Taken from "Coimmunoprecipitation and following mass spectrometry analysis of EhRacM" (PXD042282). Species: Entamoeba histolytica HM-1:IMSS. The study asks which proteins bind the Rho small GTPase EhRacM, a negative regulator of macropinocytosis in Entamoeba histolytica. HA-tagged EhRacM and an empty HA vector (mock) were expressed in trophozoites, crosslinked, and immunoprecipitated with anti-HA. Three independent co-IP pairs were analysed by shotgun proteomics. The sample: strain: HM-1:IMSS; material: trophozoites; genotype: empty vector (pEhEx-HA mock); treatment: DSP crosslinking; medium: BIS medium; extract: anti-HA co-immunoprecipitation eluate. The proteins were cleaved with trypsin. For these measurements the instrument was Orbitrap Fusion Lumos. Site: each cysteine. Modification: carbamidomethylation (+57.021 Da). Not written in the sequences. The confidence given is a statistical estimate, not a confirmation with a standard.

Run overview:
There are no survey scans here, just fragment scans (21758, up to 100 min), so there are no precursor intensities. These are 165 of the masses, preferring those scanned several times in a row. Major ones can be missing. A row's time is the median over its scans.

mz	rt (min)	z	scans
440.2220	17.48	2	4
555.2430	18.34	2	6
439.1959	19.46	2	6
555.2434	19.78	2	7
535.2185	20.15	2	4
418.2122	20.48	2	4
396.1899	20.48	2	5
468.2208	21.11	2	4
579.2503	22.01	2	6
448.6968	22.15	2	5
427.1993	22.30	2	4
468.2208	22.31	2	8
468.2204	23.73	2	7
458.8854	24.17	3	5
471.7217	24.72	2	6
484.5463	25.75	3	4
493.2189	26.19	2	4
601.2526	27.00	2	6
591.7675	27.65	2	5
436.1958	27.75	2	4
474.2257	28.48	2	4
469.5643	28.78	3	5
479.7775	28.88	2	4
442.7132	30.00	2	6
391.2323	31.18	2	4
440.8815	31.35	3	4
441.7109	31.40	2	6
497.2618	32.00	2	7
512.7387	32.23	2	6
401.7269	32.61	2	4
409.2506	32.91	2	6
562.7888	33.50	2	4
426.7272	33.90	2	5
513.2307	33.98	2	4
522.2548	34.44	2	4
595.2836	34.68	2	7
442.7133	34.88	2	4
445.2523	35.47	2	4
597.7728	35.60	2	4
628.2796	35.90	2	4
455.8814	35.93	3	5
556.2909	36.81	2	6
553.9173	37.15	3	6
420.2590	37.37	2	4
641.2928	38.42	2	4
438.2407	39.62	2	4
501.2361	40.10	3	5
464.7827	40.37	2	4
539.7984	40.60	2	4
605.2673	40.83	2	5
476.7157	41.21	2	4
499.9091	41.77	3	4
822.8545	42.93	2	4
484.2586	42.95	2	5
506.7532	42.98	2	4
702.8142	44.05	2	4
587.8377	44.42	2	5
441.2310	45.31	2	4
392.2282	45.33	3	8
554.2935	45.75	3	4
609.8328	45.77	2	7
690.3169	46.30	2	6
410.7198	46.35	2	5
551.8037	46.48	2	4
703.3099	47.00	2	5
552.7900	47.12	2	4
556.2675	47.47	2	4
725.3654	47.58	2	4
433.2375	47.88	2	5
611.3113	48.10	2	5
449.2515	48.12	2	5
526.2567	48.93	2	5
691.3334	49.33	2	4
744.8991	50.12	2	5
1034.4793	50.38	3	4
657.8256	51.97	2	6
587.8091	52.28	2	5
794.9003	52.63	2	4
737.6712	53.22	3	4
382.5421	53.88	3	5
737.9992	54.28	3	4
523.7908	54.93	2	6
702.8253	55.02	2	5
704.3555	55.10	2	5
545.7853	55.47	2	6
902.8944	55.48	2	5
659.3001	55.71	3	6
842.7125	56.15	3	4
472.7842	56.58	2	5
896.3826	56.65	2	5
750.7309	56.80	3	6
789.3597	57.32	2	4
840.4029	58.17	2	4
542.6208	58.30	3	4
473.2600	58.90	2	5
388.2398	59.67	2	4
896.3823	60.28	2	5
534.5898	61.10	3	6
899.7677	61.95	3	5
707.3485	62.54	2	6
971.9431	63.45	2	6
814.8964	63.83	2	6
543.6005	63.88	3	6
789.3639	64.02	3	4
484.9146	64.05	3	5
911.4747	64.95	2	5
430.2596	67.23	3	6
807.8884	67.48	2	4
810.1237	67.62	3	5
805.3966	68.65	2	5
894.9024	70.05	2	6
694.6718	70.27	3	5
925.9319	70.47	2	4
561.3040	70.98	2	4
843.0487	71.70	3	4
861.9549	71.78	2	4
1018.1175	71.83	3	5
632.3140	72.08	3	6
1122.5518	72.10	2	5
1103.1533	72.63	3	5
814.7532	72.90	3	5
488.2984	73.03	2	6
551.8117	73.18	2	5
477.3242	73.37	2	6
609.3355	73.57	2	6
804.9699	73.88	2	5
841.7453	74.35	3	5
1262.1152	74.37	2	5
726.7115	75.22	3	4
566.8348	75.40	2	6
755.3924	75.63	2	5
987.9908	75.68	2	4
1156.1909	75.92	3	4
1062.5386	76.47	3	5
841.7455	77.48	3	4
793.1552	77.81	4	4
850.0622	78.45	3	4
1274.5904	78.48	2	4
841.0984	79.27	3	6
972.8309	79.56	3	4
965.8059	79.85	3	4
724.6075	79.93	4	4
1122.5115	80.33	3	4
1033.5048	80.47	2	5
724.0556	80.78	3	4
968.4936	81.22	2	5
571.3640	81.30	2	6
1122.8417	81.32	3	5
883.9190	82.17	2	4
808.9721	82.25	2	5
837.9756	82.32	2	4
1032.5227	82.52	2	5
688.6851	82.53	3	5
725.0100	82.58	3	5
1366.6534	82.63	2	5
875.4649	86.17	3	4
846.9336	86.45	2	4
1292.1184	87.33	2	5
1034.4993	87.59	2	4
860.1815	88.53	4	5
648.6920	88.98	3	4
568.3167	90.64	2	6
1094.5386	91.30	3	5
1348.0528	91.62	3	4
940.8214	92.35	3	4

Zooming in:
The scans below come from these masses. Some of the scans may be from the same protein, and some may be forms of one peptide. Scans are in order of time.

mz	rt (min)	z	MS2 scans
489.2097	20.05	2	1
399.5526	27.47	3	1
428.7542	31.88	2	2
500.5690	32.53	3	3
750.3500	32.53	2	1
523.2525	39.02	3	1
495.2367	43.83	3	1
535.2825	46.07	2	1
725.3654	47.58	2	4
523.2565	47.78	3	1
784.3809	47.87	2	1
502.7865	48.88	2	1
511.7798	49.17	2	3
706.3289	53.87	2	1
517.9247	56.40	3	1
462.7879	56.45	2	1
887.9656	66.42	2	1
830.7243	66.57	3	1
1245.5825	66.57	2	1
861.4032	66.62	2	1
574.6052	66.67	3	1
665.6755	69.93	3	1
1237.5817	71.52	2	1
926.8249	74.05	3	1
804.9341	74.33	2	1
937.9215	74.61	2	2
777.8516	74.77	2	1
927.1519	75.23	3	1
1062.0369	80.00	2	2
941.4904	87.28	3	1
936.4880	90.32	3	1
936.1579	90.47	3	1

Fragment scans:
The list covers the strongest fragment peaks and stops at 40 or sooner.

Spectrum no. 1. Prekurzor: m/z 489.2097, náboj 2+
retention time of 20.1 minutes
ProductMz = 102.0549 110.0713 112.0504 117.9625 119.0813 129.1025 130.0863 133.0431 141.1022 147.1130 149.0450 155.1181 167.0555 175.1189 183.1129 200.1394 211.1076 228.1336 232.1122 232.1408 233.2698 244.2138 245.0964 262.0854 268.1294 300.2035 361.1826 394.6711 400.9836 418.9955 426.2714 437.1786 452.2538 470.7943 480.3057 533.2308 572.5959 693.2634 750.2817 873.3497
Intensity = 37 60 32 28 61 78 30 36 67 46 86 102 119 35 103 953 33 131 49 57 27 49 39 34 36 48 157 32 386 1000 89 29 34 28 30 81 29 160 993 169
Fragment matches:
y(1)	175.1189
y(2)	232.1408
y(3)	361.1826
y(5)	533.2308
y(6)	693.2634
y(7)	750.2817
b(2)	228.1336
b(2)-NH3	211.1076
b(3)-NH3	268.1294
a(2)	200.1394
immonium E	102.0549
immonium C(cam)	133.0431
Proposed peptides: {"NIGCGDEGR": "99%"}
From: Uncharacterized protein (EHI_066300, C4MBC6)

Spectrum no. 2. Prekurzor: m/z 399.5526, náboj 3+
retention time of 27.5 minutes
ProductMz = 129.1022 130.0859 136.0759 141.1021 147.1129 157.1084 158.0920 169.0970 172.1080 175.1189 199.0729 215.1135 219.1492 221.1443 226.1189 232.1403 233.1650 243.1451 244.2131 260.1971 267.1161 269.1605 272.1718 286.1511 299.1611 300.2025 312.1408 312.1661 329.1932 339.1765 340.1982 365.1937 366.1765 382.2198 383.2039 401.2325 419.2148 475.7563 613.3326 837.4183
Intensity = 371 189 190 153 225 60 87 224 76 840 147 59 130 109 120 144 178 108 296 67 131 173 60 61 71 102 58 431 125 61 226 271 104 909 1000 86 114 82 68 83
Fragment matches:
y(1)	147.1129
y(2)	260.1971
y(5)	613.3326
y(7)	837.4183
y(7)++	419.2148
y(8)++	475.7563
y(1)-H2O	129.1022
y(1)-NH3	130.0859
a(2)	219.1492
Proposed peptides: {"VFISHHSEIK": "90%"}
From: Uncharacterized protein (EHI_066300, C4MBC6)

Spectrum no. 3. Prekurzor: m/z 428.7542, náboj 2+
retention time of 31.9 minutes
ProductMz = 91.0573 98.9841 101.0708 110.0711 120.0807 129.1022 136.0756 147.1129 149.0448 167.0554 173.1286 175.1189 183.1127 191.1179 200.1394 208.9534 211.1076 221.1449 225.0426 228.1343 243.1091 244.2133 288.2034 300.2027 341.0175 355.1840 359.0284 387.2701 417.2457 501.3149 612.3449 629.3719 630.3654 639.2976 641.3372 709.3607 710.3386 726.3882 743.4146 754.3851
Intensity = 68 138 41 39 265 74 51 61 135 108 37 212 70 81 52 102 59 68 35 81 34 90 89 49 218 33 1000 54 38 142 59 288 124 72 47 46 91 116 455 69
Fragment matches:
y(1)	175.1189
y(2)	288.2034
y(3)	387.2701
y(4)	501.3149
y(5)	629.3719
y(6)	743.4146
b(2)	228.1343
y(5)-NH3	612.3449
y(6)-NH3	726.3882
b(2)-NH3	211.1076
a(2)	200.1394
immonium Q	101.0708
Proposed peptides: {"INQNVIR": "99%"}
From: V-type proton ATPase subunit (EHI_106350, C4M399)

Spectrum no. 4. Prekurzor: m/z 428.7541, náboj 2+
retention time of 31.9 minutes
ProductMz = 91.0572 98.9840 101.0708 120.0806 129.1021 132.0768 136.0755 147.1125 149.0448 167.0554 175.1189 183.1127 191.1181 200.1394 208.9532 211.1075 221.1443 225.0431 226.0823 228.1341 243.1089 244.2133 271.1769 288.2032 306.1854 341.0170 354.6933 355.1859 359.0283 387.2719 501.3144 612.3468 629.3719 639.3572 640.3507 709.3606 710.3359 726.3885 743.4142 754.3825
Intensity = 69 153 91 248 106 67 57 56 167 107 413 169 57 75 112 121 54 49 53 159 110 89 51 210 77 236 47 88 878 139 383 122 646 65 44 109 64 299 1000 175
The same precursor as scan 3 and at about the same time. The peaks in common include scan 3's b(2), y(1), y(2), y(3), y(4), y(5) and y(6).
Fragment matches:
y(1)	175.1189
y(2)	288.2032
y(3)	387.2719
y(4)	501.3144
y(5)	629.3719
y(6)	743.4142
b(2)	228.1341
y(2)-NH3	271.1769
y(5)-NH3	612.3468
y(6)-NH3	726.3885
b(2)-NH3	211.1075
a(2)	200.1394
int. NQ	243.1089
immonium Q	101.0708
Proposed peptides: {"INQNVIR": "99%"}
From: V-type proton ATPase subunit (EHI_106350, C4M399)

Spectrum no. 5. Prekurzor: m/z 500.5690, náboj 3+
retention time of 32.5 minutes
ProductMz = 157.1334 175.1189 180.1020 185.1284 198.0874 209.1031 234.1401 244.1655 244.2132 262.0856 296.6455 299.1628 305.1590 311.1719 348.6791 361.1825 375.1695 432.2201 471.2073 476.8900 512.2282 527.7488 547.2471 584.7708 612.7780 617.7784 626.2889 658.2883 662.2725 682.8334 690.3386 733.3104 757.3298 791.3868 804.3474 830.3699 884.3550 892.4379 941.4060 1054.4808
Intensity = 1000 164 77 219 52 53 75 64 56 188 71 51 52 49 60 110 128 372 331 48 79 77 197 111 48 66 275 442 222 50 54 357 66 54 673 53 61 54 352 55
Fragment matches:
y(1)	175.1189
y(3)	361.1825
y(4)	432.2201
y(5)	547.2471
y(6)	662.2725
y(7)	733.3104
y(8)	804.3474
y(9)	941.4060
y(9)++	471.2073
y(10)++	527.7488
y(11)++	584.7708
y(12)++	658.2883
y(13)+++	476.8900
b(2)	185.1284
b(6)++	348.6791
y(12)-CH4SO++	626.2889
a(2)	157.1334
int. HA	209.1031
int. M[Oxidation]N	262.0856
int. LM[Oxidation]N	375.1695
int. M[Oxidation]NLH	512.2282
Proposed peptides: {"ALM[Oxidation]NLHAADDAGER": "99%"}
From: V-type proton ATPase subunit (EHI_106350, C4M399)

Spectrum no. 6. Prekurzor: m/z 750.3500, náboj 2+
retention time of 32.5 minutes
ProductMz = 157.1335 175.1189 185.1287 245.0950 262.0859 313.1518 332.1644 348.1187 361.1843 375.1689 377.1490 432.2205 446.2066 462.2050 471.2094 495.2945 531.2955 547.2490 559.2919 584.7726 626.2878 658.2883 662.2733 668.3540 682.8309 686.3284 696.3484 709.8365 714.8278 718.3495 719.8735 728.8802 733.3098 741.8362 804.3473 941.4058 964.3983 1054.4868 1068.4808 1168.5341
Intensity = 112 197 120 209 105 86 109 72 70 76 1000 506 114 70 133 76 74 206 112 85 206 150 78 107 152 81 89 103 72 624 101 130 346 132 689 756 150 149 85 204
The same neutral mass as scan 5, in a different charge state and at about the same time. Shared peaks include that scan's y(5), y(6), y(7), y(8), y(9), y(9)++, y(11)++ and y(12)++.
Fragment matches:
y(1)	175.1189
y(3)	361.1843
y(4)	432.2205
y(5)	547.2490
y(6)	662.2733
y(7)	733.3098
y(8)	804.3473
y(9)	941.4058
y(9)++	471.2094
y(10)	1054.4868
y(11)	1168.5341
y(11)++	584.7726
y(12)++	658.2883
y(13)++	714.8278
b(2)	185.1287
b(3)	332.1644
b(4)	446.2066
b(5)	559.2919
b(6)	696.3484
b(10)	1068.4808
y(9)-H2O++	462.2050
y(12)-CH4SO++	626.2878
y(13)-CH4SO++	682.8309
b(5)-CH4SO	495.2945
a(2)	157.1335
a(5)	531.2955
a(6)	668.3540
parent-CH4SO++	718.3495
parent-NH3++	741.8362
int. M[Oxidation]N	262.0859
int. LM[Oxidation]N	375.1689
Proposed peptides: {"ALM[Oxidation]NLHAADDAGER": "99%"}
From: V-type proton ATPase subunit (EHI_106350, C4M399)

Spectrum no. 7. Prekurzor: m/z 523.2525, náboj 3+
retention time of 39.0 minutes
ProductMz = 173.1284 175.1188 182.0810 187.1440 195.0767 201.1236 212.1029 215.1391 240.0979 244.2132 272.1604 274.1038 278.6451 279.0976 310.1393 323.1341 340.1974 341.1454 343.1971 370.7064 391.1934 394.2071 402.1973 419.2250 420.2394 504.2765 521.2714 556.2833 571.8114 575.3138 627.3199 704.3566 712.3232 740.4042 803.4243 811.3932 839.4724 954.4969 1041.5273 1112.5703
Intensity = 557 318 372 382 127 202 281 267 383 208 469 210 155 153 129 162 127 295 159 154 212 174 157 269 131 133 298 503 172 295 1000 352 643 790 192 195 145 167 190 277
Fragment matches:
y(1)	175.1188
y(3)	391.1934
y(4)	504.2765
y(5)	575.3138
y(6)	704.3566
y(7)	803.4243
y(10)++	571.8114
b(2)	279.0976
Proposed peptides: {"YDM[Oxidation]PNKVEAITDR": "99%"}
From: PRA1 family protein (EHI_011900, C4LTI4)
Probably co-isolated: QQTVASDVLAHQGSK/3 at m/z 523.61, with y(4) 419.2250, y(5) 556.2833, y(6) 627.3199, y(7) 740.4042, y(8) 839.4724, y(9) 954.4969, y(10) 1041.5273, y(11) 1112.5703

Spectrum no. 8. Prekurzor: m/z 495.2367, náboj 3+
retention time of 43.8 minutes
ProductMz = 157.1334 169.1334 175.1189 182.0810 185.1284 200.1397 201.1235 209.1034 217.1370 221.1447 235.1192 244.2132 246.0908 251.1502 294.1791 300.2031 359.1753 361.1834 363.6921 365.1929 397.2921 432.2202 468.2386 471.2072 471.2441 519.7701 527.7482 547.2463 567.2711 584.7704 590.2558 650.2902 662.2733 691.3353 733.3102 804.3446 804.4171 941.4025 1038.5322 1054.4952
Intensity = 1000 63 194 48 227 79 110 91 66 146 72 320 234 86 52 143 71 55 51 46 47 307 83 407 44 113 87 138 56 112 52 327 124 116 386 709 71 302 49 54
Compared with scan 5, this peptide measures about 16.00 Da lighter. Recurring here: that scan's y(5), y(6), y(7), y(8), y(9), y(9)++, y(10)++ and y(11)++. Moved by the same mass, divided by the ion's charge: that scan's y(12)++ to 650.2902.
Fragment matches:
y(1)	175.1189
y(3)	361.1834
y(4)	432.2202
y(5)	547.2463
y(6)	662.2733
y(7)	733.3102
y(8)	804.3446
y(9)	941.4025
y(9)++	471.2072
y(10)	1054.4952
y(10)++	527.7482
y(11)++	584.7704
y(12)++	650.2902
b(2)	185.1284
b(8)-H2O	804.4171
a(2)	157.1334
int. HA	209.1034
int. MN	246.0908
int. LH	251.1502
int. LMN	359.1753
int. NLH	365.1929
Proposed peptides: {"ALMNLHAADDAGER": "99%"}
From: V-type proton ATPase subunit (EHI_106350, C4M399)

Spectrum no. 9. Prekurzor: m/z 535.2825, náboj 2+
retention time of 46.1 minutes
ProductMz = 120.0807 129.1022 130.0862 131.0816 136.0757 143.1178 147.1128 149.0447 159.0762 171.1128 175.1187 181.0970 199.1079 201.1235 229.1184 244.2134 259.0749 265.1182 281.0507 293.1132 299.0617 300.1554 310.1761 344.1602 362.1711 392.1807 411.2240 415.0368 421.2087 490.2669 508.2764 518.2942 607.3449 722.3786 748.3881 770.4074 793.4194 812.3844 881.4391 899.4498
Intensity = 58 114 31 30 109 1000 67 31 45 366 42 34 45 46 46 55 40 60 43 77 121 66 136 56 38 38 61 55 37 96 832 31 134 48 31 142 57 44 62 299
Fragment matches:
y(1)	147.1128
y(2)	310.1761
y(3)	411.2240
y(4)	508.2764
y(5)	607.3449
y(6)	770.4074
y(7)	899.4498
b(2)	171.1128
b(3)	300.1554
y(1)-H2O	129.1022
y(1)-NH3	130.0862
y(4)-H2O	490.2669
y(7)-H2O	881.4391
a(2)	143.1178
int. PT-H2O	181.0970
int. PT	199.1079
int. VE-CO	201.1235
int. VE	229.1184
int. TY	265.1182
int. EY	293.1132
int. PTY-H2O	344.1602
int. PTY	362.1711
int. VEY	392.1807
immonium Y	136.0757
Proposed peptides: {"AVEYVPTYK": "99%"}
From: V-type proton ATPase subunit (EHI_106350, C4M399)

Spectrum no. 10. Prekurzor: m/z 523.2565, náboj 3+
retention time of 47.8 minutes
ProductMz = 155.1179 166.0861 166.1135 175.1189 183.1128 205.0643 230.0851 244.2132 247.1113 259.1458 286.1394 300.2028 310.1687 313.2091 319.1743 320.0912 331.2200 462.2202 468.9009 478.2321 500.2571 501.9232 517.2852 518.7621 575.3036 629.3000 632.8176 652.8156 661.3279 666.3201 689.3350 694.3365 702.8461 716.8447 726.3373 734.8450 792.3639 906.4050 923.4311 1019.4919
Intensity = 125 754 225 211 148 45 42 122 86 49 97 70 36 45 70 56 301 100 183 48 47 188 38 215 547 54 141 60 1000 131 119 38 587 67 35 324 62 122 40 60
Fragment matches:
y(1)	175.1189
y(2)	331.2200
y(2)++	166.1135
y(4)	517.2852
y(4)++	259.1458
y(7)	923.4311
y(7)++	462.2202
y(8)++	518.7621
y(9)++	575.3036
y(10)++	632.8176
y(11)++	661.3279
y(12)++	734.8450
b(2)	247.1113
y(2)-H2O	313.2091
y(4)-NH3	500.2571
y(5)-NH3	629.3000
y(6)-NH3	792.3639
y(7)-NH3	906.4050
y(8)-NH3	1019.4919
y(11)-NH3++	652.8156
y(12)-CH4SO++	702.8461
y(12)-NH3++	726.3373
b(2)-CH4SO	183.1128
parent-CH4SO+++	501.9232
int. M[Oxidation]G	205.0643
int. GDI	286.1394
int. M[Oxidation]GD	320.0912
Proposed peptides: {"VM[Oxidation]GDILNYEADRR": "99%"}
From: V-type proton ATPase subunit (EHI_106350, C4M399)

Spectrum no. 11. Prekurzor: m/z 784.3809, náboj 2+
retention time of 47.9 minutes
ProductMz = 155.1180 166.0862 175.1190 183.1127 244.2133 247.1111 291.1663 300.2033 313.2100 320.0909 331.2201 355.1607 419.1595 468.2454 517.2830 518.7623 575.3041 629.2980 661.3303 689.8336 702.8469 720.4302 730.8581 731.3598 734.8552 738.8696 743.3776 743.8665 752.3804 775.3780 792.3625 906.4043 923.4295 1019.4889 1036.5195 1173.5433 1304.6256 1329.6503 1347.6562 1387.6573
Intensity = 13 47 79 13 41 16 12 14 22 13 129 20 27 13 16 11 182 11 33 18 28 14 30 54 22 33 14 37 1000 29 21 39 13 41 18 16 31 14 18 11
Same neutral mass as scan 10, in a different charge state and at about the same time. The peaks in common include that scan's b(2), y(1), y(2), y(4), y(7), y(8)++, y(9)++ and y(11)++.
Fragment matches:
y(1)	175.1190
y(2)	331.2201
y(4)	517.2830
y(7)	923.4295
y(8)	1036.5195
y(8)++	518.7623
y(9)++	575.3041
y(11)++	661.3303
b(2)	247.1111
b(4)	419.1595
y(2)-H2O	313.2100
y(5)-NH3	629.2980
y(6)-NH3	792.3625
y(7)-NH3	906.4043
y(8)-NH3	1019.4889
y(11)-NH3	1304.6256
b(2)-CH4SO	183.1127
b(4)-CH4SO	355.1607
b(5)-CH4SO	468.2454
b(11)-CH4SO	1173.5433
b(12)-CH4SO	1329.6503
parent-CH4SO++	752.3804
parent-H2O++	775.3780
int. M[Oxidation]GD	320.0909
Proposed peptides: {"VM[Oxidation]GDILNYEADRR": "99%"}
From: V-type proton ATPase subunit (EHI_106350, C4M399)

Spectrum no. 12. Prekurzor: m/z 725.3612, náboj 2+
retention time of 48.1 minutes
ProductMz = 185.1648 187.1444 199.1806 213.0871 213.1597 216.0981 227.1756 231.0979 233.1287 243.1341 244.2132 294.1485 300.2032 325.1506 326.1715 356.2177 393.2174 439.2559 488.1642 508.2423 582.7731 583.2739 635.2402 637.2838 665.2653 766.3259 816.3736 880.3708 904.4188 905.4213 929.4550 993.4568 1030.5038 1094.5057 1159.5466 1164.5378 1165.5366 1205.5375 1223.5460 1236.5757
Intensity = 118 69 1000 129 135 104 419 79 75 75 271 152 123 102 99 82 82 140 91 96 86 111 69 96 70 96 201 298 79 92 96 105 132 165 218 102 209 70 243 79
Fragment matches:
y(2)	294.1485
y(3)	393.2174
y(4)	508.2423
y(5)	637.2838
y(6)	766.3259
y(7)	880.3708
y(8)	993.4568
y(9)	1094.5057
y(10)	1223.5460
b(2)	227.1756
b(3)	356.2177
y(7)-CH4SO	816.3736
y(8)-CH4SO	929.4550
y(9)-CH4SO	1030.5038
y(10)-CH4SO	1159.5466
y(10)-H2O	1205.5375
b(4)-H2O	439.2559
a(2)	199.1806
int. ET-H2O	213.0871
int. ET	231.0979
int. IE	243.1341
int. NEED	488.1642
Proposed peptides: {"LIETINEEDVM[Oxidation]K": "99%"}
From: UDP-N-acetylglucosamine transferase subunit ALG14 (EHI_049660, C4LUG7)

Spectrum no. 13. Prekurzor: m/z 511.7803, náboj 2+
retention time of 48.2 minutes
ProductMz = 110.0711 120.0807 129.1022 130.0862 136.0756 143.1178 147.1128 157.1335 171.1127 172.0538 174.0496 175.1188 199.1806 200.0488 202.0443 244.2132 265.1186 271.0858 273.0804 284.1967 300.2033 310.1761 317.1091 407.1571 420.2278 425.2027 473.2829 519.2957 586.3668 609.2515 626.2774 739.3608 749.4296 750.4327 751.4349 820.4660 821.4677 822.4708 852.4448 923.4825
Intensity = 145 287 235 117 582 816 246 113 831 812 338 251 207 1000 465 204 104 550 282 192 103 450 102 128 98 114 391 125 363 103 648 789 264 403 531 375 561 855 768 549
Fragment matches:
y(1)	147.1128
y(2)	310.1761
y(3)	425.2027
y(5)	626.2774
y(6)	739.3608
y(7)	852.4448
y(8)	923.4825
b(2)	171.1127
b(3)	284.1967
y(1)-H2O	129.1022
y(1)-NH3	130.0862
y(5)-NH3	609.2515
a(2)	143.1178
int. NSD	317.1091
immonium Y	136.0756
Proposed peptides: {"VALLNSDYK": "99%"}
From: V-type proton ATPase subunit (EHI_106350, C4M399)

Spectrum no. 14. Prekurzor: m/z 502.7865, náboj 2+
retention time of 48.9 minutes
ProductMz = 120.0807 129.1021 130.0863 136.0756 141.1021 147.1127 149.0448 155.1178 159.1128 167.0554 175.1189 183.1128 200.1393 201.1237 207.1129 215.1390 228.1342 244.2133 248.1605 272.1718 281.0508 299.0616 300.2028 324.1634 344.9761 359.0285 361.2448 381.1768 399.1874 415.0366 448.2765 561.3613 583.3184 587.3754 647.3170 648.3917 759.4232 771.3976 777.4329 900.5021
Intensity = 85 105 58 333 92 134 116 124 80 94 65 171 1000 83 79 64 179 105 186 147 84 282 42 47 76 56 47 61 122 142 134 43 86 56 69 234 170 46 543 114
Fragment matches:
y(1)	147.1127
y(2)	248.1605
y(3)	361.2448
y(4)	448.2765
y(5)	561.3613
y(6)	648.3917
y(7)	777.4329
b(2)	228.1342
y(1)-H2O	129.1021
y(1)-NH3	130.0863
y(7)-H2O	759.4232
a(2)	200.1393
int. SL-H2O	183.1128
int. SL	201.1237
int. IT	215.1390
Proposed peptides: {"NIESLSITK": "99%"}
From: V-type proton ATPase subunit (EHI_106350, C4M399)

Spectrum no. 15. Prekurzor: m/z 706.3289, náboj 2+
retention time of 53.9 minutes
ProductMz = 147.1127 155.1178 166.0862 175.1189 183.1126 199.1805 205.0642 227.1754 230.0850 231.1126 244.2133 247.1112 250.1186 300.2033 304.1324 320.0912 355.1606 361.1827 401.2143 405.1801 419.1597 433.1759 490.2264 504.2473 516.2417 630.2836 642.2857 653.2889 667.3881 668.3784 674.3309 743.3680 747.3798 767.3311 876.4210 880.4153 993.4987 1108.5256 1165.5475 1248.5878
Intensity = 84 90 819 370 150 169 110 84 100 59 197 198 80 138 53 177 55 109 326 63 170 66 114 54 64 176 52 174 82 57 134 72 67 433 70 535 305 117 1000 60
Against scan 11, this peptide measures about 156.10 Da lighter. Shared peaks include scan 11's b(2), b(4) and y(1). Shifted by that mass: that scan's y(4) to 361.1827 (y(3) here), y(7) to 767.3311 (y(6) here), y(8) to 880.4153 (y(7) here).
Fragment matches:
y(1)	175.1189
y(3)	361.1827
y(4)	490.2264
y(5)	653.2889
y(6)	767.3311
y(7)	880.4153
y(8)	993.4987
y(9)	1108.5256
y(10)	1165.5475
b(2)	247.1112
b(3)	304.1324
b(4)	419.1597
y(11)-CH4SO	1248.5878
b(2)-CH4SO	183.1126
b(4)-CH4SO	355.1606
parent-CH4SO++	674.3309
int. IL-CO	199.1805
int. M[Oxidation]G	205.0642
int. IL	227.1754
int. M[Oxidation]GD	320.0912
int. M[Oxidation]GDI	433.1759
Proposed peptides: {"VM[Oxidation]GDILNYEADR": "99%"}
From: V-type proton ATPase subunit (EHI_106350, C4M399)

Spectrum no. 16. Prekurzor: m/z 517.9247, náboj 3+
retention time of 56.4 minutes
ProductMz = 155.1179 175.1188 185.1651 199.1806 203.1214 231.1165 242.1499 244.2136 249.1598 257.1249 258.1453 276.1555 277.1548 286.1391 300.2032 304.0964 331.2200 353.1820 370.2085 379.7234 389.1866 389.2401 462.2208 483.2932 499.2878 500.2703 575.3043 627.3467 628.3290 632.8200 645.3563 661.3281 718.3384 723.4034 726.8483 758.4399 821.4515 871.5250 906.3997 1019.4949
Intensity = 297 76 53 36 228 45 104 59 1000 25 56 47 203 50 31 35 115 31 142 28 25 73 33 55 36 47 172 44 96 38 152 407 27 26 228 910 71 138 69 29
Compared with scan 11, the neutral mass is about 15.99 Da lighter. The peaks in common include that scan's y(1), y(2), y(9)++ and y(11)++. Moved by the same mass: that scan's b(2) to 231.1165.
Fragment matches:
y(1)	175.1188
y(2)	331.2200
y(7)++	462.2208
y(9)++	575.3043
y(10)++	632.8200
y(11)++	661.3281
y(12)++	726.8483
b(2)	231.1165
y(7)-NH3	906.3997
y(8)-NH3	1019.4949
y(12)-NH3++	718.3384
a(2)	203.1214
int. GDI	286.1391
int. MGD	304.0964
Proposed peptides: {"VMGDILNYEADRR": "99%"}
From: V-type proton ATPase subunit (EHI_106350, C4M399)
Probably co-isolated: YILQQLEK/2 at m/z 517.80, with y(2) 276.1555, b(2) 277.1548, y(3) 389.2401, y(5) 645.3563, y(6) 758.4399, y(7) 871.5250

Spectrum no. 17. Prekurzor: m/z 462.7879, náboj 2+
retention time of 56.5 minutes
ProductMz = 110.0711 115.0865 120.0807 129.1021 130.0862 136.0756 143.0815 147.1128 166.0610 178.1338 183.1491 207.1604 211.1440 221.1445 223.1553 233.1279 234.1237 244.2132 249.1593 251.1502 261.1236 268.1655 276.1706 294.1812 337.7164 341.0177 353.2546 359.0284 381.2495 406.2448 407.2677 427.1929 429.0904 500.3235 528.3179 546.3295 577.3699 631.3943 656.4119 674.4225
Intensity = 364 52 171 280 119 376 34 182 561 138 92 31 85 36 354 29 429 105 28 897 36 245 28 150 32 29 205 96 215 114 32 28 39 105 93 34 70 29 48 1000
Fragment matches:
y(1)	147.1128
y(2)	294.1812
y(3)	407.2677
y(5)	577.3699
y(6)	674.4225
y(6)++	337.7164
y(7)++	406.2448
b(2)	251.1502
b(6)	631.3943
y(1)-H2O	129.1021
y(1)-NH3	130.0862
y(2)-H2O	276.1706
a(2)	223.1553
int. PL-CO	183.1491
int. PL	211.1440
int. PLG	268.1655
int. PLGL	381.2495
int. PLGLF	528.3179
immonium H	110.0711
immonium F	120.0807
Proposed peptides: {"LHPLGLFK": "99%"}
From: V-type proton ATPase subunit (EHI_106350, C4M399)

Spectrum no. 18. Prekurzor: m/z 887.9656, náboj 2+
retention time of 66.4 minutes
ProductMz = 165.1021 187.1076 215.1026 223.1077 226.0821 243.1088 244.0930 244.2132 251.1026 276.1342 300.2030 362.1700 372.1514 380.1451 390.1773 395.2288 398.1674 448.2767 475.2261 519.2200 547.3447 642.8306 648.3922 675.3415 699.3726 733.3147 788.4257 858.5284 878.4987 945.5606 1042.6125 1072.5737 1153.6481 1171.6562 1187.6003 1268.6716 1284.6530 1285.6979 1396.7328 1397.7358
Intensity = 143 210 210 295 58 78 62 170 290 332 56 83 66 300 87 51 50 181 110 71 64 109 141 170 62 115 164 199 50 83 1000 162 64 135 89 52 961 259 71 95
Fragment matches:
y(4)	448.2767
y(5)	547.3447
y(6)	648.3922
y(8)	858.5284
y(9)	945.5606
y(10)	1042.6125
y(11)	1171.6562
y(12)	1285.6979
b(2)	215.1026
b(3)	362.1700
b(6)	733.3147
y(11)-H2O	1153.6481
y(12)-NH3	1268.6716
y(13)-NH3	1396.7328
a(2)	187.1076
int. NE-H2O	226.0821
int. QN	243.1088
int. NE	244.0930
int. FQ	276.1342
int. QNE	372.1514
int. FQN	390.1773
int. PSPI	395.2288
int. FQNE	519.2200
Proposed peptides: {"DVFQNEPSPITVSTIK": "99%"}
From: V-type proton ATPase subunit (EHI_106350, C4M399)
Probably co-isolated: SYELPDGQVITVGNER/2 at m/z 888.94, with b(2) 251.1026, b(3) 380.1451, y(4) 475.2261, y(6) 675.3415, y(7) 788.4257, y(10) 1072.5737, y(11) 1187.6003, y(12) 1284.6530, y(13) 1397.7358

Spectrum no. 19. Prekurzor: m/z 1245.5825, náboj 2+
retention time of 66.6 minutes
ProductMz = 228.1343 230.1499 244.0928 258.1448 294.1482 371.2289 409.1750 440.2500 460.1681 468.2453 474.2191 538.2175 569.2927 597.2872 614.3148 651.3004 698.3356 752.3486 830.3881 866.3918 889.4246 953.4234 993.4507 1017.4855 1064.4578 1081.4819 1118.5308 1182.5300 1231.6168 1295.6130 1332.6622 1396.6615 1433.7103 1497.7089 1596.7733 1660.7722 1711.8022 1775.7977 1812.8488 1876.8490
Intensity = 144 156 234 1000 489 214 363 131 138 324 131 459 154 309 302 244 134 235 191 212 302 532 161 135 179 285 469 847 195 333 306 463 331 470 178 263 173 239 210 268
Fragment matches:
y(2)	294.1482
y(3)	409.1750
y(4)	538.2175
y(5)	651.3004
y(6)	752.3486
y(7)	866.3918
y(8)	953.4234
y(9)	1081.4819
y(10)	1182.5300
y(11)	1295.6130
y(12)	1396.6615
y(13)	1497.7089
y(14)	1660.7722
y(15)	1775.7977
y(16)	1876.8490
b(3)	258.1448
b(4)	371.2289
b(6)	614.3148
b(8)	830.3881
b(9)	993.4507
y(4)-CH4SO	474.2191
y(8)-CH4SO	889.4246
y(9)-CH4SO	1017.4855
y(9)-NH3	1064.4578
y(10)-CH4SO	1118.5308
y(11)-CH4SO	1231.6168
y(12)-CH4SO	1332.6622
y(13)-CH4SO	1433.7103
y(14)-CH4SO	1596.7733
y(15)-CH4SO	1711.8022
y(16)-CH4SO	1812.8488
b(5)-NH3	468.2453
b(6)-NH3	597.2872
b(7)-NH3	698.3356
a(3)	230.1499
int. LN	228.1343
int. NE	244.0928
int. NETD	460.1681
Proposed peptides: {"SGLLNETDYTTLTQSNTLEDM[Oxidation]K": "99%"}
From: V-type proton ATPase subunit (EHI_106350, C4M399)

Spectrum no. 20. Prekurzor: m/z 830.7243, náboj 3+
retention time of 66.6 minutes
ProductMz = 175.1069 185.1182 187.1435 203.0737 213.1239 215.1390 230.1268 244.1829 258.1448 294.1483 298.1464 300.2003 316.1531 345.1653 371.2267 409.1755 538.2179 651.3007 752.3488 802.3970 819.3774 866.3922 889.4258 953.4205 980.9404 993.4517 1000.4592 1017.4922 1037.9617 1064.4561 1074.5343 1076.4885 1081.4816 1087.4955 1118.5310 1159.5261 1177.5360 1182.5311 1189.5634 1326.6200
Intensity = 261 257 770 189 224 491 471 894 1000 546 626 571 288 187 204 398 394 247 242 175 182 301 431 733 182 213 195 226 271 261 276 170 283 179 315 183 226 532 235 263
Same neutral mass as scan 19, in a different charge state and at about the same time. Recurring here: scan 19's y(3), y(4), y(5), y(6), y(7), y(8), y(9) and y(10).
Fragment matches:
y(2)	294.1483
y(3)	409.1755
y(4)	538.2179
y(5)	651.3007
y(6)	752.3488
y(7)	866.3922
y(8)	953.4205
y(9)	1081.4816
y(10)	1182.5311
b(3)	258.1448
b(4)	371.2267
b(9)	993.4517
y(7)-CH4SO	802.3970
y(8)-CH4SO	889.4258
y(9)-NH3	1064.4561
y(10)-CH4SO	1118.5310
b(10)-H2O	1076.4885
b(11)-H2O	1177.5360
int. TL-CO	187.1435
int. TL	215.1390
Proposed peptides: {"SGLLNETDYTTLTQSNTLEDM[Oxidation]K": "99%"}
From: V-type proton ATPase subunit (EHI_106350, C4M399)

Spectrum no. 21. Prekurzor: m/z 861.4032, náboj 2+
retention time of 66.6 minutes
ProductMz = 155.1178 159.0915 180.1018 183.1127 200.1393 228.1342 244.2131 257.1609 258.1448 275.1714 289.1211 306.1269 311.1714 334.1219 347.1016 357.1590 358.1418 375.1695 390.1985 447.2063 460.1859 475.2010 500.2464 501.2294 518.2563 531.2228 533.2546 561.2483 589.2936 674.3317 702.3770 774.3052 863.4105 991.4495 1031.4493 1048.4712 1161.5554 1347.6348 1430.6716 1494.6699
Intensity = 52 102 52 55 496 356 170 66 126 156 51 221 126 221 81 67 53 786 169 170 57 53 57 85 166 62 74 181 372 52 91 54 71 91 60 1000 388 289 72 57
Fragment matches:
y(2)	275.1714
y(3)	390.1985
y(4)	518.2563
y(5)	589.2936
y(6)	702.3770
y(8)	991.4495
y(9)	1048.4712
y(10)	1161.5554
y(11)	1347.6348
y(12)	1494.6699
b(2)	228.1342
b(3)	375.1695
b(4)	561.2483
b(5)	674.3317
y(2)-H2O	257.1609
y(2)-NH3	258.1448
y(4)-H2O	500.2464
y(4)-NH3	501.2294
y(9)-NH3	1031.4493
y(12)-CH4SO	1430.6716
b(3)-CH4SO	311.1714
b(3)-H2O	357.1590
b(3)-NH3	358.1418
a(2)	200.1393
a(4)	533.2546
int. M[Oxidation]W-CO	306.1269
int. M[Oxidation]W	334.1219
int. GEC	347.1016
int. IM[Oxidation]W	447.2063
int. IGEC	460.1859
immonium W	159.0915
Proposed peptides: {"NIM[Oxidation]WIGECIAQDQK": "99%"}
From: V-type proton ATPase subunit (EHI_106350, C4M399)

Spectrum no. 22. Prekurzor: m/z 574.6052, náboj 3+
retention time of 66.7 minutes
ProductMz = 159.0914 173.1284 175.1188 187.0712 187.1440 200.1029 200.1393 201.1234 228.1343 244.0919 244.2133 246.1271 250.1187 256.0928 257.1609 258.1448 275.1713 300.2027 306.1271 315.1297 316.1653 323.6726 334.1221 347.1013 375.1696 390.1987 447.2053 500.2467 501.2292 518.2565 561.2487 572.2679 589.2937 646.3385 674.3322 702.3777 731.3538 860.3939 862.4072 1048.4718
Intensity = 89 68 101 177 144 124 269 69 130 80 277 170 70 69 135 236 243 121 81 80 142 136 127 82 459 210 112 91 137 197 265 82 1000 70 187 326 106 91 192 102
Same neutral mass as scan 21, in a different charge state and at about the same time. The peaks in common include scan 21's b(4), b(5), y(2), y(3), y(4), y(5), y(6) and y(9).
Fragment matches:
y(2)	275.1713
y(3)	390.1987
y(4)	518.2565
y(5)	589.2937
y(6)	702.3777
y(7)	862.4072
y(9)	1048.4718
b(2)	228.1343
b(3)	375.1696
b(4)	561.2487
b(5)	674.3322
b(6)	731.3538
b(7)	860.3939
y(2)-H2O	257.1609
y(2)-NH3	258.1448
y(4)-H2O	500.2467
y(4)-NH3	501.2292
y(5)-NH3	572.2679
a(2)	200.1393
a(5)	646.3385
int. GE	187.0712
int. AQ	200.1029
int. QD	244.0919
int. M[Oxidation]W-CO	306.1271
int. AQD	315.1297
int. M[Oxidation]W	334.1221
int. GEC	347.1013
int. IM[Oxidation]W	447.2053
immonium W	159.0914
Proposed peptides: {"NIM[Oxidation]WIGECIAQDQK": "99%"}
From: V-type proton ATPase subunit (EHI_106350, C4M399)

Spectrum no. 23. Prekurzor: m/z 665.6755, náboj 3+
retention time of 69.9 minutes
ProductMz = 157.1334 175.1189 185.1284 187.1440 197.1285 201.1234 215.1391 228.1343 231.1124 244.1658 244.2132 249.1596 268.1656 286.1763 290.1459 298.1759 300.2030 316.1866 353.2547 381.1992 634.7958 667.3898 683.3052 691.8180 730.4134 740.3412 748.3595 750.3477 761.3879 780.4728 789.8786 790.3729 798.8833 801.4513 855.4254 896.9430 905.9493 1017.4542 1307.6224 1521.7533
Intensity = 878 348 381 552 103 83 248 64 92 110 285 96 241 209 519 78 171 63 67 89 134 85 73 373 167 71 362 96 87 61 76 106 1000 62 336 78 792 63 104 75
Fragment matches:
y(1)	175.1189
y(2)	290.1459
y(6)	761.3879
y(6)++	381.1992
y(11)++	634.7958
y(12)++	691.8180
y(13)++	748.3595
y(14)++	798.8833
y(15)++	855.4254
y(16)++	905.9493
b(2)	185.1284
b(3)	286.1763
y(9)-NH3	1017.4542
y(12)-NH3++	683.3052
y(14)-H2O++	789.8786
y(14)-NH3++	790.3729
y(16)-H2O++	896.9430
b(3)-H2O	268.1656
a(2)	157.1334
int. IT-CO	187.1440
int. IT-H2O	197.1285
int. LS	201.1234
int. IT	215.1391
int. LN	228.1343
int. TIT-H2O	298.1759
int. TIT	316.1866
Proposed peptides: {"AITITLNSFGTDLSRDDR": "99%"}
From: V-type proton ATPase subunit (EHI_106350, C4M399)

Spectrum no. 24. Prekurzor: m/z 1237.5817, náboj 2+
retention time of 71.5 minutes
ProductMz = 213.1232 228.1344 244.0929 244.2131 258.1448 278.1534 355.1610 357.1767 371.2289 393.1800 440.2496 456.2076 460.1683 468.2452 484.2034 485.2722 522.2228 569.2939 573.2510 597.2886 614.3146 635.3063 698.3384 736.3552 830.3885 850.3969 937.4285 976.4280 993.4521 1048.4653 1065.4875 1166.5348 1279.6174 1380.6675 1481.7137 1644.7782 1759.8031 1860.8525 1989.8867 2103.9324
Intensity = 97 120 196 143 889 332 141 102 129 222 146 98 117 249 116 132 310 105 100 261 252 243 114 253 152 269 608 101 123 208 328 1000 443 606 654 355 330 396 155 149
Against scan 19, the neutral mass is about 16.00 Da lighter. The peaks in common include that scan's b(3), b(4), b(6), b(8) and b(9). Shifted by that mass: that scan's y(2) to 278.1534, y(3) to 393.1800, y(4) to 522.2228, y(5) to 635.3063, y(6) to 736.3552.
Fragment matches:
y(2)	278.1534
y(3)	393.1800
y(4)	522.2228
y(5)	635.3063
y(6)	736.3552
y(7)	850.3969
y(8)	937.4285
y(9)	1065.4875
y(10)	1166.5348
y(11)	1279.6174
y(12)	1380.6675
y(13)	1481.7137
y(14)	1644.7782
y(15)	1759.8031
y(16)	1860.8525
y(17)	1989.8867
y(18)	2103.9324
b(3)	258.1448
b(4)	371.2289
b(5)	485.2722
b(6)	614.3146
b(8)	830.3885
b(9)	993.4521
y(9)-NH3	1048.4653
b(5)-NH3	468.2452
b(6)-NH3	597.2886
b(7)-NH3	698.3384
b(9)-NH3	976.4280
int. LN	228.1344
int. NE	244.0929
int. LNE	357.1767
int. NETD	460.1683
Proposed peptides: {"SGLLNETDYTTLTQSNTLEDMK": "99%"}
From: V-type proton ATPase subunit (EHI_106350, C4M399)

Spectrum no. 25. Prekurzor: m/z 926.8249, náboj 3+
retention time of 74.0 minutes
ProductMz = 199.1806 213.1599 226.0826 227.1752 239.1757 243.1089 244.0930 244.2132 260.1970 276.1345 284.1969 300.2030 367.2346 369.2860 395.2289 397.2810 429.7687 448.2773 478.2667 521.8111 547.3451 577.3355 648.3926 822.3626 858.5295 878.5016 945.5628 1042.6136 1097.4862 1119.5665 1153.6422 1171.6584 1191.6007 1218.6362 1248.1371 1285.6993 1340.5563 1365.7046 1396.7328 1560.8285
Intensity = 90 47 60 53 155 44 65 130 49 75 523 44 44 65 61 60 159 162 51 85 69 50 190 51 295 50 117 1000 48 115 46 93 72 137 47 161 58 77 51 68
Relative to scan 18, this peptide measures about 1003.54 Da heavier. Recurring here: that scan's y(4), y(5), y(6), y(8), y(9), y(10), y(11) and y(12). Shifted by that mass: that scan's b(2) to 1218.6362 (b(11) here), b(3) to 1365.7046 (b(12) here).
Fragment matches:
y(2)	260.1970
y(4)	448.2773
y(5)	547.3451
y(6)	648.3926
y(8)	858.5295
y(8)++	429.7687
y(9)	945.5628
y(10)	1042.6136
y(10)++	521.8111
y(11)	1171.6584
y(12)	1285.6993
y(14)	1560.8285
y(21)++	1191.6007
y(22)++	1248.1371
b(3)	284.1969
b(4)	397.2810
b(10)	1119.5665
b(11)	1218.6362
b(12)	1365.7046
y(11)-H2O	1153.6422
y(13)-NH3	1396.7328
a(4)	369.2860
int. LL-CO	199.1806
int. NE-H2O	226.0826
int. LL	227.1752
int. QN	243.1089
int. NE	244.0930
int. FQ	276.1345
int. PSPI	395.2289
Proposed peptides: {"VALLNSDYKDVFQNEPSPITVSTIK": "99%"}
From: V-type proton ATPase subunit (EHI_106350, C4M399)

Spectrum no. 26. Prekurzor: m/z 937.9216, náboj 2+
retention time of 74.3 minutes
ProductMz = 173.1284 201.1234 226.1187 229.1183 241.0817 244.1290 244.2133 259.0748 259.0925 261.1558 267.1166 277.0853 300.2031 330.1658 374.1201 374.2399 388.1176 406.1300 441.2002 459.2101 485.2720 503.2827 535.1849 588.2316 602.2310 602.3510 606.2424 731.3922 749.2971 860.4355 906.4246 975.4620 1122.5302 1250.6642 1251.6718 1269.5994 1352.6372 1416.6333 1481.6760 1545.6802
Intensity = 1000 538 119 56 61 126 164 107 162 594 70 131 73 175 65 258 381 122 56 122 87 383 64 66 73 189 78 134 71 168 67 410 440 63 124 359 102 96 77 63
Fragment matches:
y(2)	261.1558
y(3)	374.2399
y(4)	503.2827
y(5)	602.3510
y(6)	731.3922
y(7)	860.4355
y(8)	975.4620
y(9)	1122.5302
y(10)	1269.5994
y(11)	1416.6333
y(12)	1545.6802
b(2)	201.1234
b(3)	330.1658
b(4)	459.2101
b(5)	606.2424
y(2)-NH3	244.1290
y(4)-H2O	485.2720
y(11)-CH4SO	1352.6372
y(12)-CH4SO	1481.6760
b(4)-H2O	441.2002
b(5)-H2O	588.2316
a(2)	173.1284
int. EV	229.1183
int. EE-H2O	241.0817
int. EM[Oxidation]-H2O	259.0748
int. EE	259.0925
int. EM[Oxidation]	277.0853
int. DEE	374.1201
int. EEM[Oxidation]-H2O	388.1176
int. EEM[Oxidation]	406.1300
Proposed peptides: {"SLEEM[Oxidation]FFDEEVEINK": "99%"}
From: V-type proton ATPase subunit (EHI_106350, C4M399)

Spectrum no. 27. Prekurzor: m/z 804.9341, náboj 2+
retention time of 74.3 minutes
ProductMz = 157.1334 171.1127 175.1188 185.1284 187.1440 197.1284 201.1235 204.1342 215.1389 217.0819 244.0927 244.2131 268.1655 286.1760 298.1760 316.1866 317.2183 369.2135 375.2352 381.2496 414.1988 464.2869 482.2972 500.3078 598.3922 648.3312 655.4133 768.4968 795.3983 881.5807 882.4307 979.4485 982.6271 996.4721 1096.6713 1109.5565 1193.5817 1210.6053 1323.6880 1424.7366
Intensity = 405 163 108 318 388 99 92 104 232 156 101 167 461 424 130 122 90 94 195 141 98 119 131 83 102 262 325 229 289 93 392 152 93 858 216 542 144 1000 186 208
Compared with scan 23, the neutral mass is about 386.15 Da lighter. The peaks in common include scan 23's b(2), b(3) and y(1). Shifted by that mass: scan 23's y(6) to 375.2352 (y(3) here).
Fragment matches:
y(1)	175.1188
y(3)	375.2352
y(6)	648.3312
y(7)	795.3983
y(8)	882.4307
y(9)	996.4721
y(10)	1109.5565
y(11)	1210.6053
y(12)	1323.6880
y(13)	1424.7366
b(2)	185.1284
b(3)	286.1760
b(5)	500.3078
y(9)-NH3	979.4485
y(11)-NH3	1193.5817
b(3)-H2O	268.1655
b(4)-H2O	381.2496
b(5)-H2O	482.2972
a(2)	157.1334
int. IT-CO	187.1440
int. IT-H2O	197.1284
int. LS	201.1235
int. IT	215.1389
int. TD	217.0819
int. TIT-H2O	298.1760
int. TIT	316.1866
Proposed peptides: {"AITITLNSFGTDLSR": "99%"}
From: V-type proton ATPase subunit (EHI_106350, C4M399)
Probably co-isolated: AVENVNTIIGPALLGK/2 at m/z 804.97, with b(2) 171.1127, y(2) 204.1342, y(3) 317.2183, b(4) 414.1988, y(6) 598.3922, y(7) 655.4133, y(8) 768.4968, y(9) 881.5807, y(10) 982.6271, y(11) 1096.6713

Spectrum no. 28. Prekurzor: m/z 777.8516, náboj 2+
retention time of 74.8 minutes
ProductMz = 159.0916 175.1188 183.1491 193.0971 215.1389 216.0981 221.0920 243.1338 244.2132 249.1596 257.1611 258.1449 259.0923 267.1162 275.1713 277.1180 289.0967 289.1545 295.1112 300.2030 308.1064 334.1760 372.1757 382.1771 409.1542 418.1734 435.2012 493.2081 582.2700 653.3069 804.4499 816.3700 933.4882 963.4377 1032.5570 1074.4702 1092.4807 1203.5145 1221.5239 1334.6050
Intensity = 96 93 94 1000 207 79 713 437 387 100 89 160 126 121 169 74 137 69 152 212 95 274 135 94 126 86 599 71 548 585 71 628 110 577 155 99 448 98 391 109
Fragment matches:
y(2)	275.1713
y(3)	435.2012
y(4)	582.2700
y(5)	653.3069
y(6)	816.3700
y(7)	963.4377
y(8)	1092.4807
y(9)	1221.5239
y(10)	1334.6050
b(2)	221.0920
b(3)	334.1760
y(2)-H2O	257.1611
y(2)-NH3	258.1449
y(3)-NH3	418.1734
y(8)-H2O	1074.4702
y(9)-H2O	1203.5145
a(2)	193.0971
int. LE-CO	215.1389
int. LE	243.1338
int. EE	259.0923
int. EF	277.1180
int. CQ	289.0967
int. FC	308.1064
int. LEE	372.1757
int. FYA	382.1771
Proposed peptides: {"GYLEEFYAFCQK": "99%"}
From: V-type proton ATPase subunit (EHI_106350, C4M399)
Probably co-isolated: M[Oxidation]FNIVESSVGDVLK/2 at m/z 777.40, with b(2) 295.1112, b(3) 409.1542, y(8) 804.4499, y(9) 933.4882, y(10) 1032.5570

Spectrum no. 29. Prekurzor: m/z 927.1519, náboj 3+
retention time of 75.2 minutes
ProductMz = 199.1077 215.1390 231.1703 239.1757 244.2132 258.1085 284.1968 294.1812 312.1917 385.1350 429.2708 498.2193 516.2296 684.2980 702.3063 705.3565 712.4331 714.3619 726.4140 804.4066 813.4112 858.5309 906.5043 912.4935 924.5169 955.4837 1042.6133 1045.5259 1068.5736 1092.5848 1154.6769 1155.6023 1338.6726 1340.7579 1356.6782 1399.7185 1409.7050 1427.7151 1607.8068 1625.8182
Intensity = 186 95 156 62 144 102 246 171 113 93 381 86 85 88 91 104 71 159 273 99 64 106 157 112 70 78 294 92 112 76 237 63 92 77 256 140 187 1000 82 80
Fragment matches:
y(8)	858.5309
y(10)	1042.6133
b(3)	284.1968
b(7)	714.3619
Proposed peptides: {"VALLN[Deamidated]SDYKDVFQNEPSPITVSTIK": "25%", "VALLNSDYKDVFQN[Deamidated]EPSPITVSTIK": "15%", "VALLNSDYKDVFQNEPSPITVSTIK via the M+1 peak": "5%"}
From: V-type proton ATPase subunit (EHI_106350, C4M399), if the peptide is right

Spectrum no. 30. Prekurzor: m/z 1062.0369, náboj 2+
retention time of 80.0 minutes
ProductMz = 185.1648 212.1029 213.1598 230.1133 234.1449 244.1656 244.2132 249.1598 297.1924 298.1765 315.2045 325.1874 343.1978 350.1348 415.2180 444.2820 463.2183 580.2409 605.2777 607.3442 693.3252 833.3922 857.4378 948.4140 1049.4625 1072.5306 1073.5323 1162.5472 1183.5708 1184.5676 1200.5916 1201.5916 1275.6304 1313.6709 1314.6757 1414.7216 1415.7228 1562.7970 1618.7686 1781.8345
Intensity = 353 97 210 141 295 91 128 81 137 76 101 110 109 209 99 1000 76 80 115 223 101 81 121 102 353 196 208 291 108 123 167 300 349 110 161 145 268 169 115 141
Fragment matches:
y(2)	234.1449
y(4)	444.2820
y(5)	607.3442
y(7)	857.4378
y(9)	1072.5306
y(10)	1200.5916
y(11)	1313.6709
y(12)	1414.7216
b(2)	213.1598
b(4)	415.2180
y(10)-NH3	1183.5708
a(2)	185.1648
int. PLS	298.1765
int. SDF	350.1348
y(9) M+1	1073.5323
y(10)-NH3 M+1	1184.5676
y(11) M+1	1314.6757
Proposed peptides: {"LVSDFFTIQSQSYYPLSK": "99%"}
From: V-type proton ATPase subunit (EHI_106350, C4M399)
Probably co-isolated: AGTIYDDILITDDIEEAEK/2 at m/z 1062.52, with b(3) 230.1133, b(4) 343.1978, y(5) 605.2777, y(7) 833.3922, y(8) 948.4140, y(9) 1049.4625, y(10) 1162.5472, y(11) 1275.6304, y(14) 1618.7686, y(15) 1781.8345

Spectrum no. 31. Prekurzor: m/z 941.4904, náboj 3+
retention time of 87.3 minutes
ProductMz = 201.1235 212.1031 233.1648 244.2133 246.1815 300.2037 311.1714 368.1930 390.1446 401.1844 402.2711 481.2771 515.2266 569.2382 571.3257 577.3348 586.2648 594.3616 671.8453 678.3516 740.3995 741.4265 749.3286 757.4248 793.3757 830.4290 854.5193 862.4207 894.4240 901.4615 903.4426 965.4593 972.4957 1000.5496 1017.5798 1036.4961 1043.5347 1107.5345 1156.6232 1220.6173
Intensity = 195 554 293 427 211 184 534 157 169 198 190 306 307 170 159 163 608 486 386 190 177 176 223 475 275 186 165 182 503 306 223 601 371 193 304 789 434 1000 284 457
Fragment matches:
y(2)	246.1815
y(4)	402.2711
y(6)	678.3516
y(7)	793.3757
y(8)	894.4240
y(9)	965.4593
y(10)	1036.4961
y(11)	1107.5345
y(12)	1220.6173
y(18)++	903.4426
b(5)	571.3257
b(7)	741.4265
b(8)	854.5193
b(9)	1017.5798
y(8)-CH4SO	830.4290
y(9)-CH4SO	901.4615
y(10)-CH4SO	972.4957
y(11)-CH4SO	1043.5347
y(12)-CH4SO	1156.6232
b(9)-NH3	1000.5496
a(2)	233.1648
int. PN	212.1031
int. PNV	311.1714
int. PNVG	368.1930
int. GM[Oxidation]NA	390.1446
int. PVGM[Oxidation]	401.1844
int. PNVGL	481.2771
int. PVGM[Oxidation]N	515.2266
int. PVGM[Oxidation]NA	586.2648
int. PNVGLL	594.3616
Proposed peptides: {"LFPNVGLLYPVGM[Oxidation]NALAAATDM[Oxidation]EGVVK": "99%"}
From: V-type proton ATPase subunit (EHI_106350, C4M399)

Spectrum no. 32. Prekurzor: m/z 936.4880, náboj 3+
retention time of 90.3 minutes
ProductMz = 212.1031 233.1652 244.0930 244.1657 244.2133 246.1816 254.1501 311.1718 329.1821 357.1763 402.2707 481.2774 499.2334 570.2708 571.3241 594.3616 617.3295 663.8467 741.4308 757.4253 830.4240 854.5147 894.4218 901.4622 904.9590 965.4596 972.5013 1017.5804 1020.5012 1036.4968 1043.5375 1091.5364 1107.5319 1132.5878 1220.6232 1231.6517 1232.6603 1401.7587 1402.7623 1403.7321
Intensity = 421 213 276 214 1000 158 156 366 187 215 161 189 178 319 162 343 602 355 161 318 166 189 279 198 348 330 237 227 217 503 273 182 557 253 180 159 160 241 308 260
Fragment matches:
y(2)	246.1816
y(4)	402.2707
y(8)	894.4218
y(9)	965.4596
y(10)	1036.4968
y(11)	1107.5319
y(12)	1220.6232
b(5)	571.3241
b(7)	741.4308
b(8)	854.5147
b(9)	1017.5804
b(13)	1401.7587
y(8)-CH4SO	830.4240
y(9)-CH4SO	901.4622
y(10)-CH4SO	972.5013
y(11)-CH4SO	1043.5375
a(2)	233.1652
parent++	1403.7321
int. PVG	254.1501
int. PNV	311.1718
int. PNVGL	481.2774
int. PVGMN	499.2334
int. PVGMNA	570.2708
int. PNVGLL	594.3616
b(13) M+1	1402.7623
Proposed peptides: {"LFPNVGLLYPVGMNALAAATDM[Oxidation]EGVVK via the M+1 peak": "85%", "LFPNVGLLYPVGMN[Deamidated]ALAAATDM[Oxidation]EGVVK": "5%"}
From: V-type proton ATPase subunit (EHI_106350, C4M399)

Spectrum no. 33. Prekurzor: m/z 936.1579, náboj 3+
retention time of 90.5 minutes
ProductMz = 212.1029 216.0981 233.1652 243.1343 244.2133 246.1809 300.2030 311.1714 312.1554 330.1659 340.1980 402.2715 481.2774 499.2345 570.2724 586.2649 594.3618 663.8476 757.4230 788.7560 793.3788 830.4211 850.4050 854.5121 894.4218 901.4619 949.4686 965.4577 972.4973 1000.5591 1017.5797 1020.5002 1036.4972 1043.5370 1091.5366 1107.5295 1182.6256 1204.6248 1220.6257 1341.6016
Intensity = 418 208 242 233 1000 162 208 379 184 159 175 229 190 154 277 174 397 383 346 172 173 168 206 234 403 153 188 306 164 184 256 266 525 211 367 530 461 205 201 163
Against scan 31, this peptide measures about 16.00 Da lighter. Recurring here: scan 31's y(2), y(4), y(7), y(8), y(9), y(10), y(11) and y(12).
Fragment matches:
y(2)	246.1809
y(4)	402.2715
y(7)	793.3788
y(8)	894.4218
y(9)	965.4577
y(10)	1036.4972
y(11)	1107.5295
y(12)	1220.6257
b(8)	854.5121
b(9)	1017.5797
y(8)-CH4SO	830.4211
y(9)-CH4SO	901.4619
y(10)-CH4SO	972.4973
y(11)-CH4SO	1043.5370
b(3)-H2O	340.1980
b(9)-NH3	1000.5591
a(2)	233.1652
int. PNV	311.1714
int. PNVGL	481.2774
int. PVGMN	499.2345
int. PVGMNA	570.2724
int. PNVGLL	594.3618
Proposed peptides: {"LFPNVGLLYPVGMNALAAATDM[Oxidation]EGVVK": "90%"}
From: V-type proton ATPase subunit (EHI_106350, C4M399)

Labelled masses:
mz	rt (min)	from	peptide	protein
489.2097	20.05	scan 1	NIGCGDEGR	Uncharacterized protein (C4MBC6)
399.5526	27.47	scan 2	VFISHHSEIK	Uncharacterized protein (C4MBC6)
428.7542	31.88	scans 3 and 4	INQNVIR	V-type proton ATPase subunit (C4M399)
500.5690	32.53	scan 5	ALM[Oxidation]NLHAADDAGER	V-type proton ATPase subunit (C4M399)
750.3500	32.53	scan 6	ALM[Oxidation]NLHAADDAGER	V-type proton ATPase subunit (C4M399)
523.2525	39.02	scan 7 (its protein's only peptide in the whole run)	YDM[Oxidation]PNKVEAITDR	PRA1 family protein (C4LTI4) (rests on one peptide)
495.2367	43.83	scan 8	ALMNLHAADDAGER	V-type proton ATPase subunit (C4M399)
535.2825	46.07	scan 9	AVEYVPTYK	V-type proton ATPase subunit (C4M399)
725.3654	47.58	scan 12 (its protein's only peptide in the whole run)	LIETINEEDVM[Oxidation]K	UDP-N-acetylglucosamine transferase subunit ALG14 (C4LUG7) (rests on one peptide)
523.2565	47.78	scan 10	VM[Oxidation]GDILNYEADRR	V-type proton ATPase subunit (C4M399)
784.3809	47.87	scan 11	VM[Oxidation]GDILNYEADRR	V-type proton ATPase subunit (C4M399)
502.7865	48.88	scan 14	NIESLSITK	V-type proton ATPase subunit (C4M399)
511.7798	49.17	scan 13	VALLNSDYK	V-type proton ATPase subunit (C4M399)
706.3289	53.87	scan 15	VM[Oxidation]GDILNYEADR	V-type proton ATPase subunit (C4M399)
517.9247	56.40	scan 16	VMGDILNYEADRR	V-type proton ATPase subunit (C4M399)
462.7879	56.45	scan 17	LHPLGLFK	V-type proton ATPase subunit (C4M399)
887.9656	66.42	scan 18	DVFQNEPSPITVSTIK	V-type proton ATPase subunit (C4M399)
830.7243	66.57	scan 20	SGLLNETDYTTLTQSNTLEDM[Oxidation]K	V-type proton ATPase subunit (C4M399)
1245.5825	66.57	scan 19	SGLLNETDYTTLTQSNTLEDM[Oxidation]K	V-type proton ATPase subunit (C4M399)
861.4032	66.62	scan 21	NIM[Oxidation]WIGECIAQDQK	V-type proton ATPase subunit (C4M399)
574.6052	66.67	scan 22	NIM[Oxidation]WIGECIAQDQK	V-type proton ATPase subunit (C4M399)
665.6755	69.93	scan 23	AITITLNSFGTDLSRDDR	V-type proton ATPase subunit (C4M399)
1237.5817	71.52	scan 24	SGLLNETDYTTLTQSNTLEDMK	V-type proton ATPase subunit (C4M399)
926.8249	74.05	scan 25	VALLNSDYKDVFQNEPSPITVSTIK	V-type proton ATPase subunit (C4M399)
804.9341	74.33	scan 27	AITITLNSFGTDLSR	V-type proton ATPase subunit (C4M399)
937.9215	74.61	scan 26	SLEEM[Oxidation]FFDEEVEINK	V-type proton ATPase subunit (C4M399)
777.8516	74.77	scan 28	GYLEEFYAFCQK	V-type proton ATPase subunit (C4M399)
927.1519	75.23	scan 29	VALLN[Deamidated]SDYKDVFQNEPSPITVSTIK (only a guess)	V-type proton ATPase subunit (C4M399), if the peptide is right
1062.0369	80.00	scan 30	LVSDFFTIQSQSYYPLSK	V-type proton ATPase subunit (C4M399)
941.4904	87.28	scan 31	LFPNVGLLYPVGM[Oxidation]NALAAATDM[Oxidation]EGVVK	V-type proton ATPase subunit (C4M399)
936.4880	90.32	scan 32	LFPNVGLLYPVGMNALAAATDM[Oxidation]EGVVK via the M+1 peak	V-type proton ATPase subunit (C4M399)
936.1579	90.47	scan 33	LFPNVGLLYPVGMNALAAATDM[Oxidation]EGVVK	V-type proton ATPase subunit (C4M399)

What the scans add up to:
- Scans 1 and 2: 2 peptides of Uncharacterized protein (EHI_066300, C4MBC6). These scans cover residues 42-50 and 122-131 of its 571 residues.
- Scans 3, 4, 5, 6, 8, 9, 10, 11, 13, 14, 15, 16, 17, 18, 19, 20, 21, 22, 23, 24, 25, 26, 27, 28, 30, 31, 32 and 33: 18 peptides of V-type proton ATPase subunit (EHI_106350, C4M399). These scans cover residues 24-70, 77-94, 128-144, 187-198, 206-236, 239-303, 328-341 and 344-350 of its 352 residues. Scan 29 may belong here too.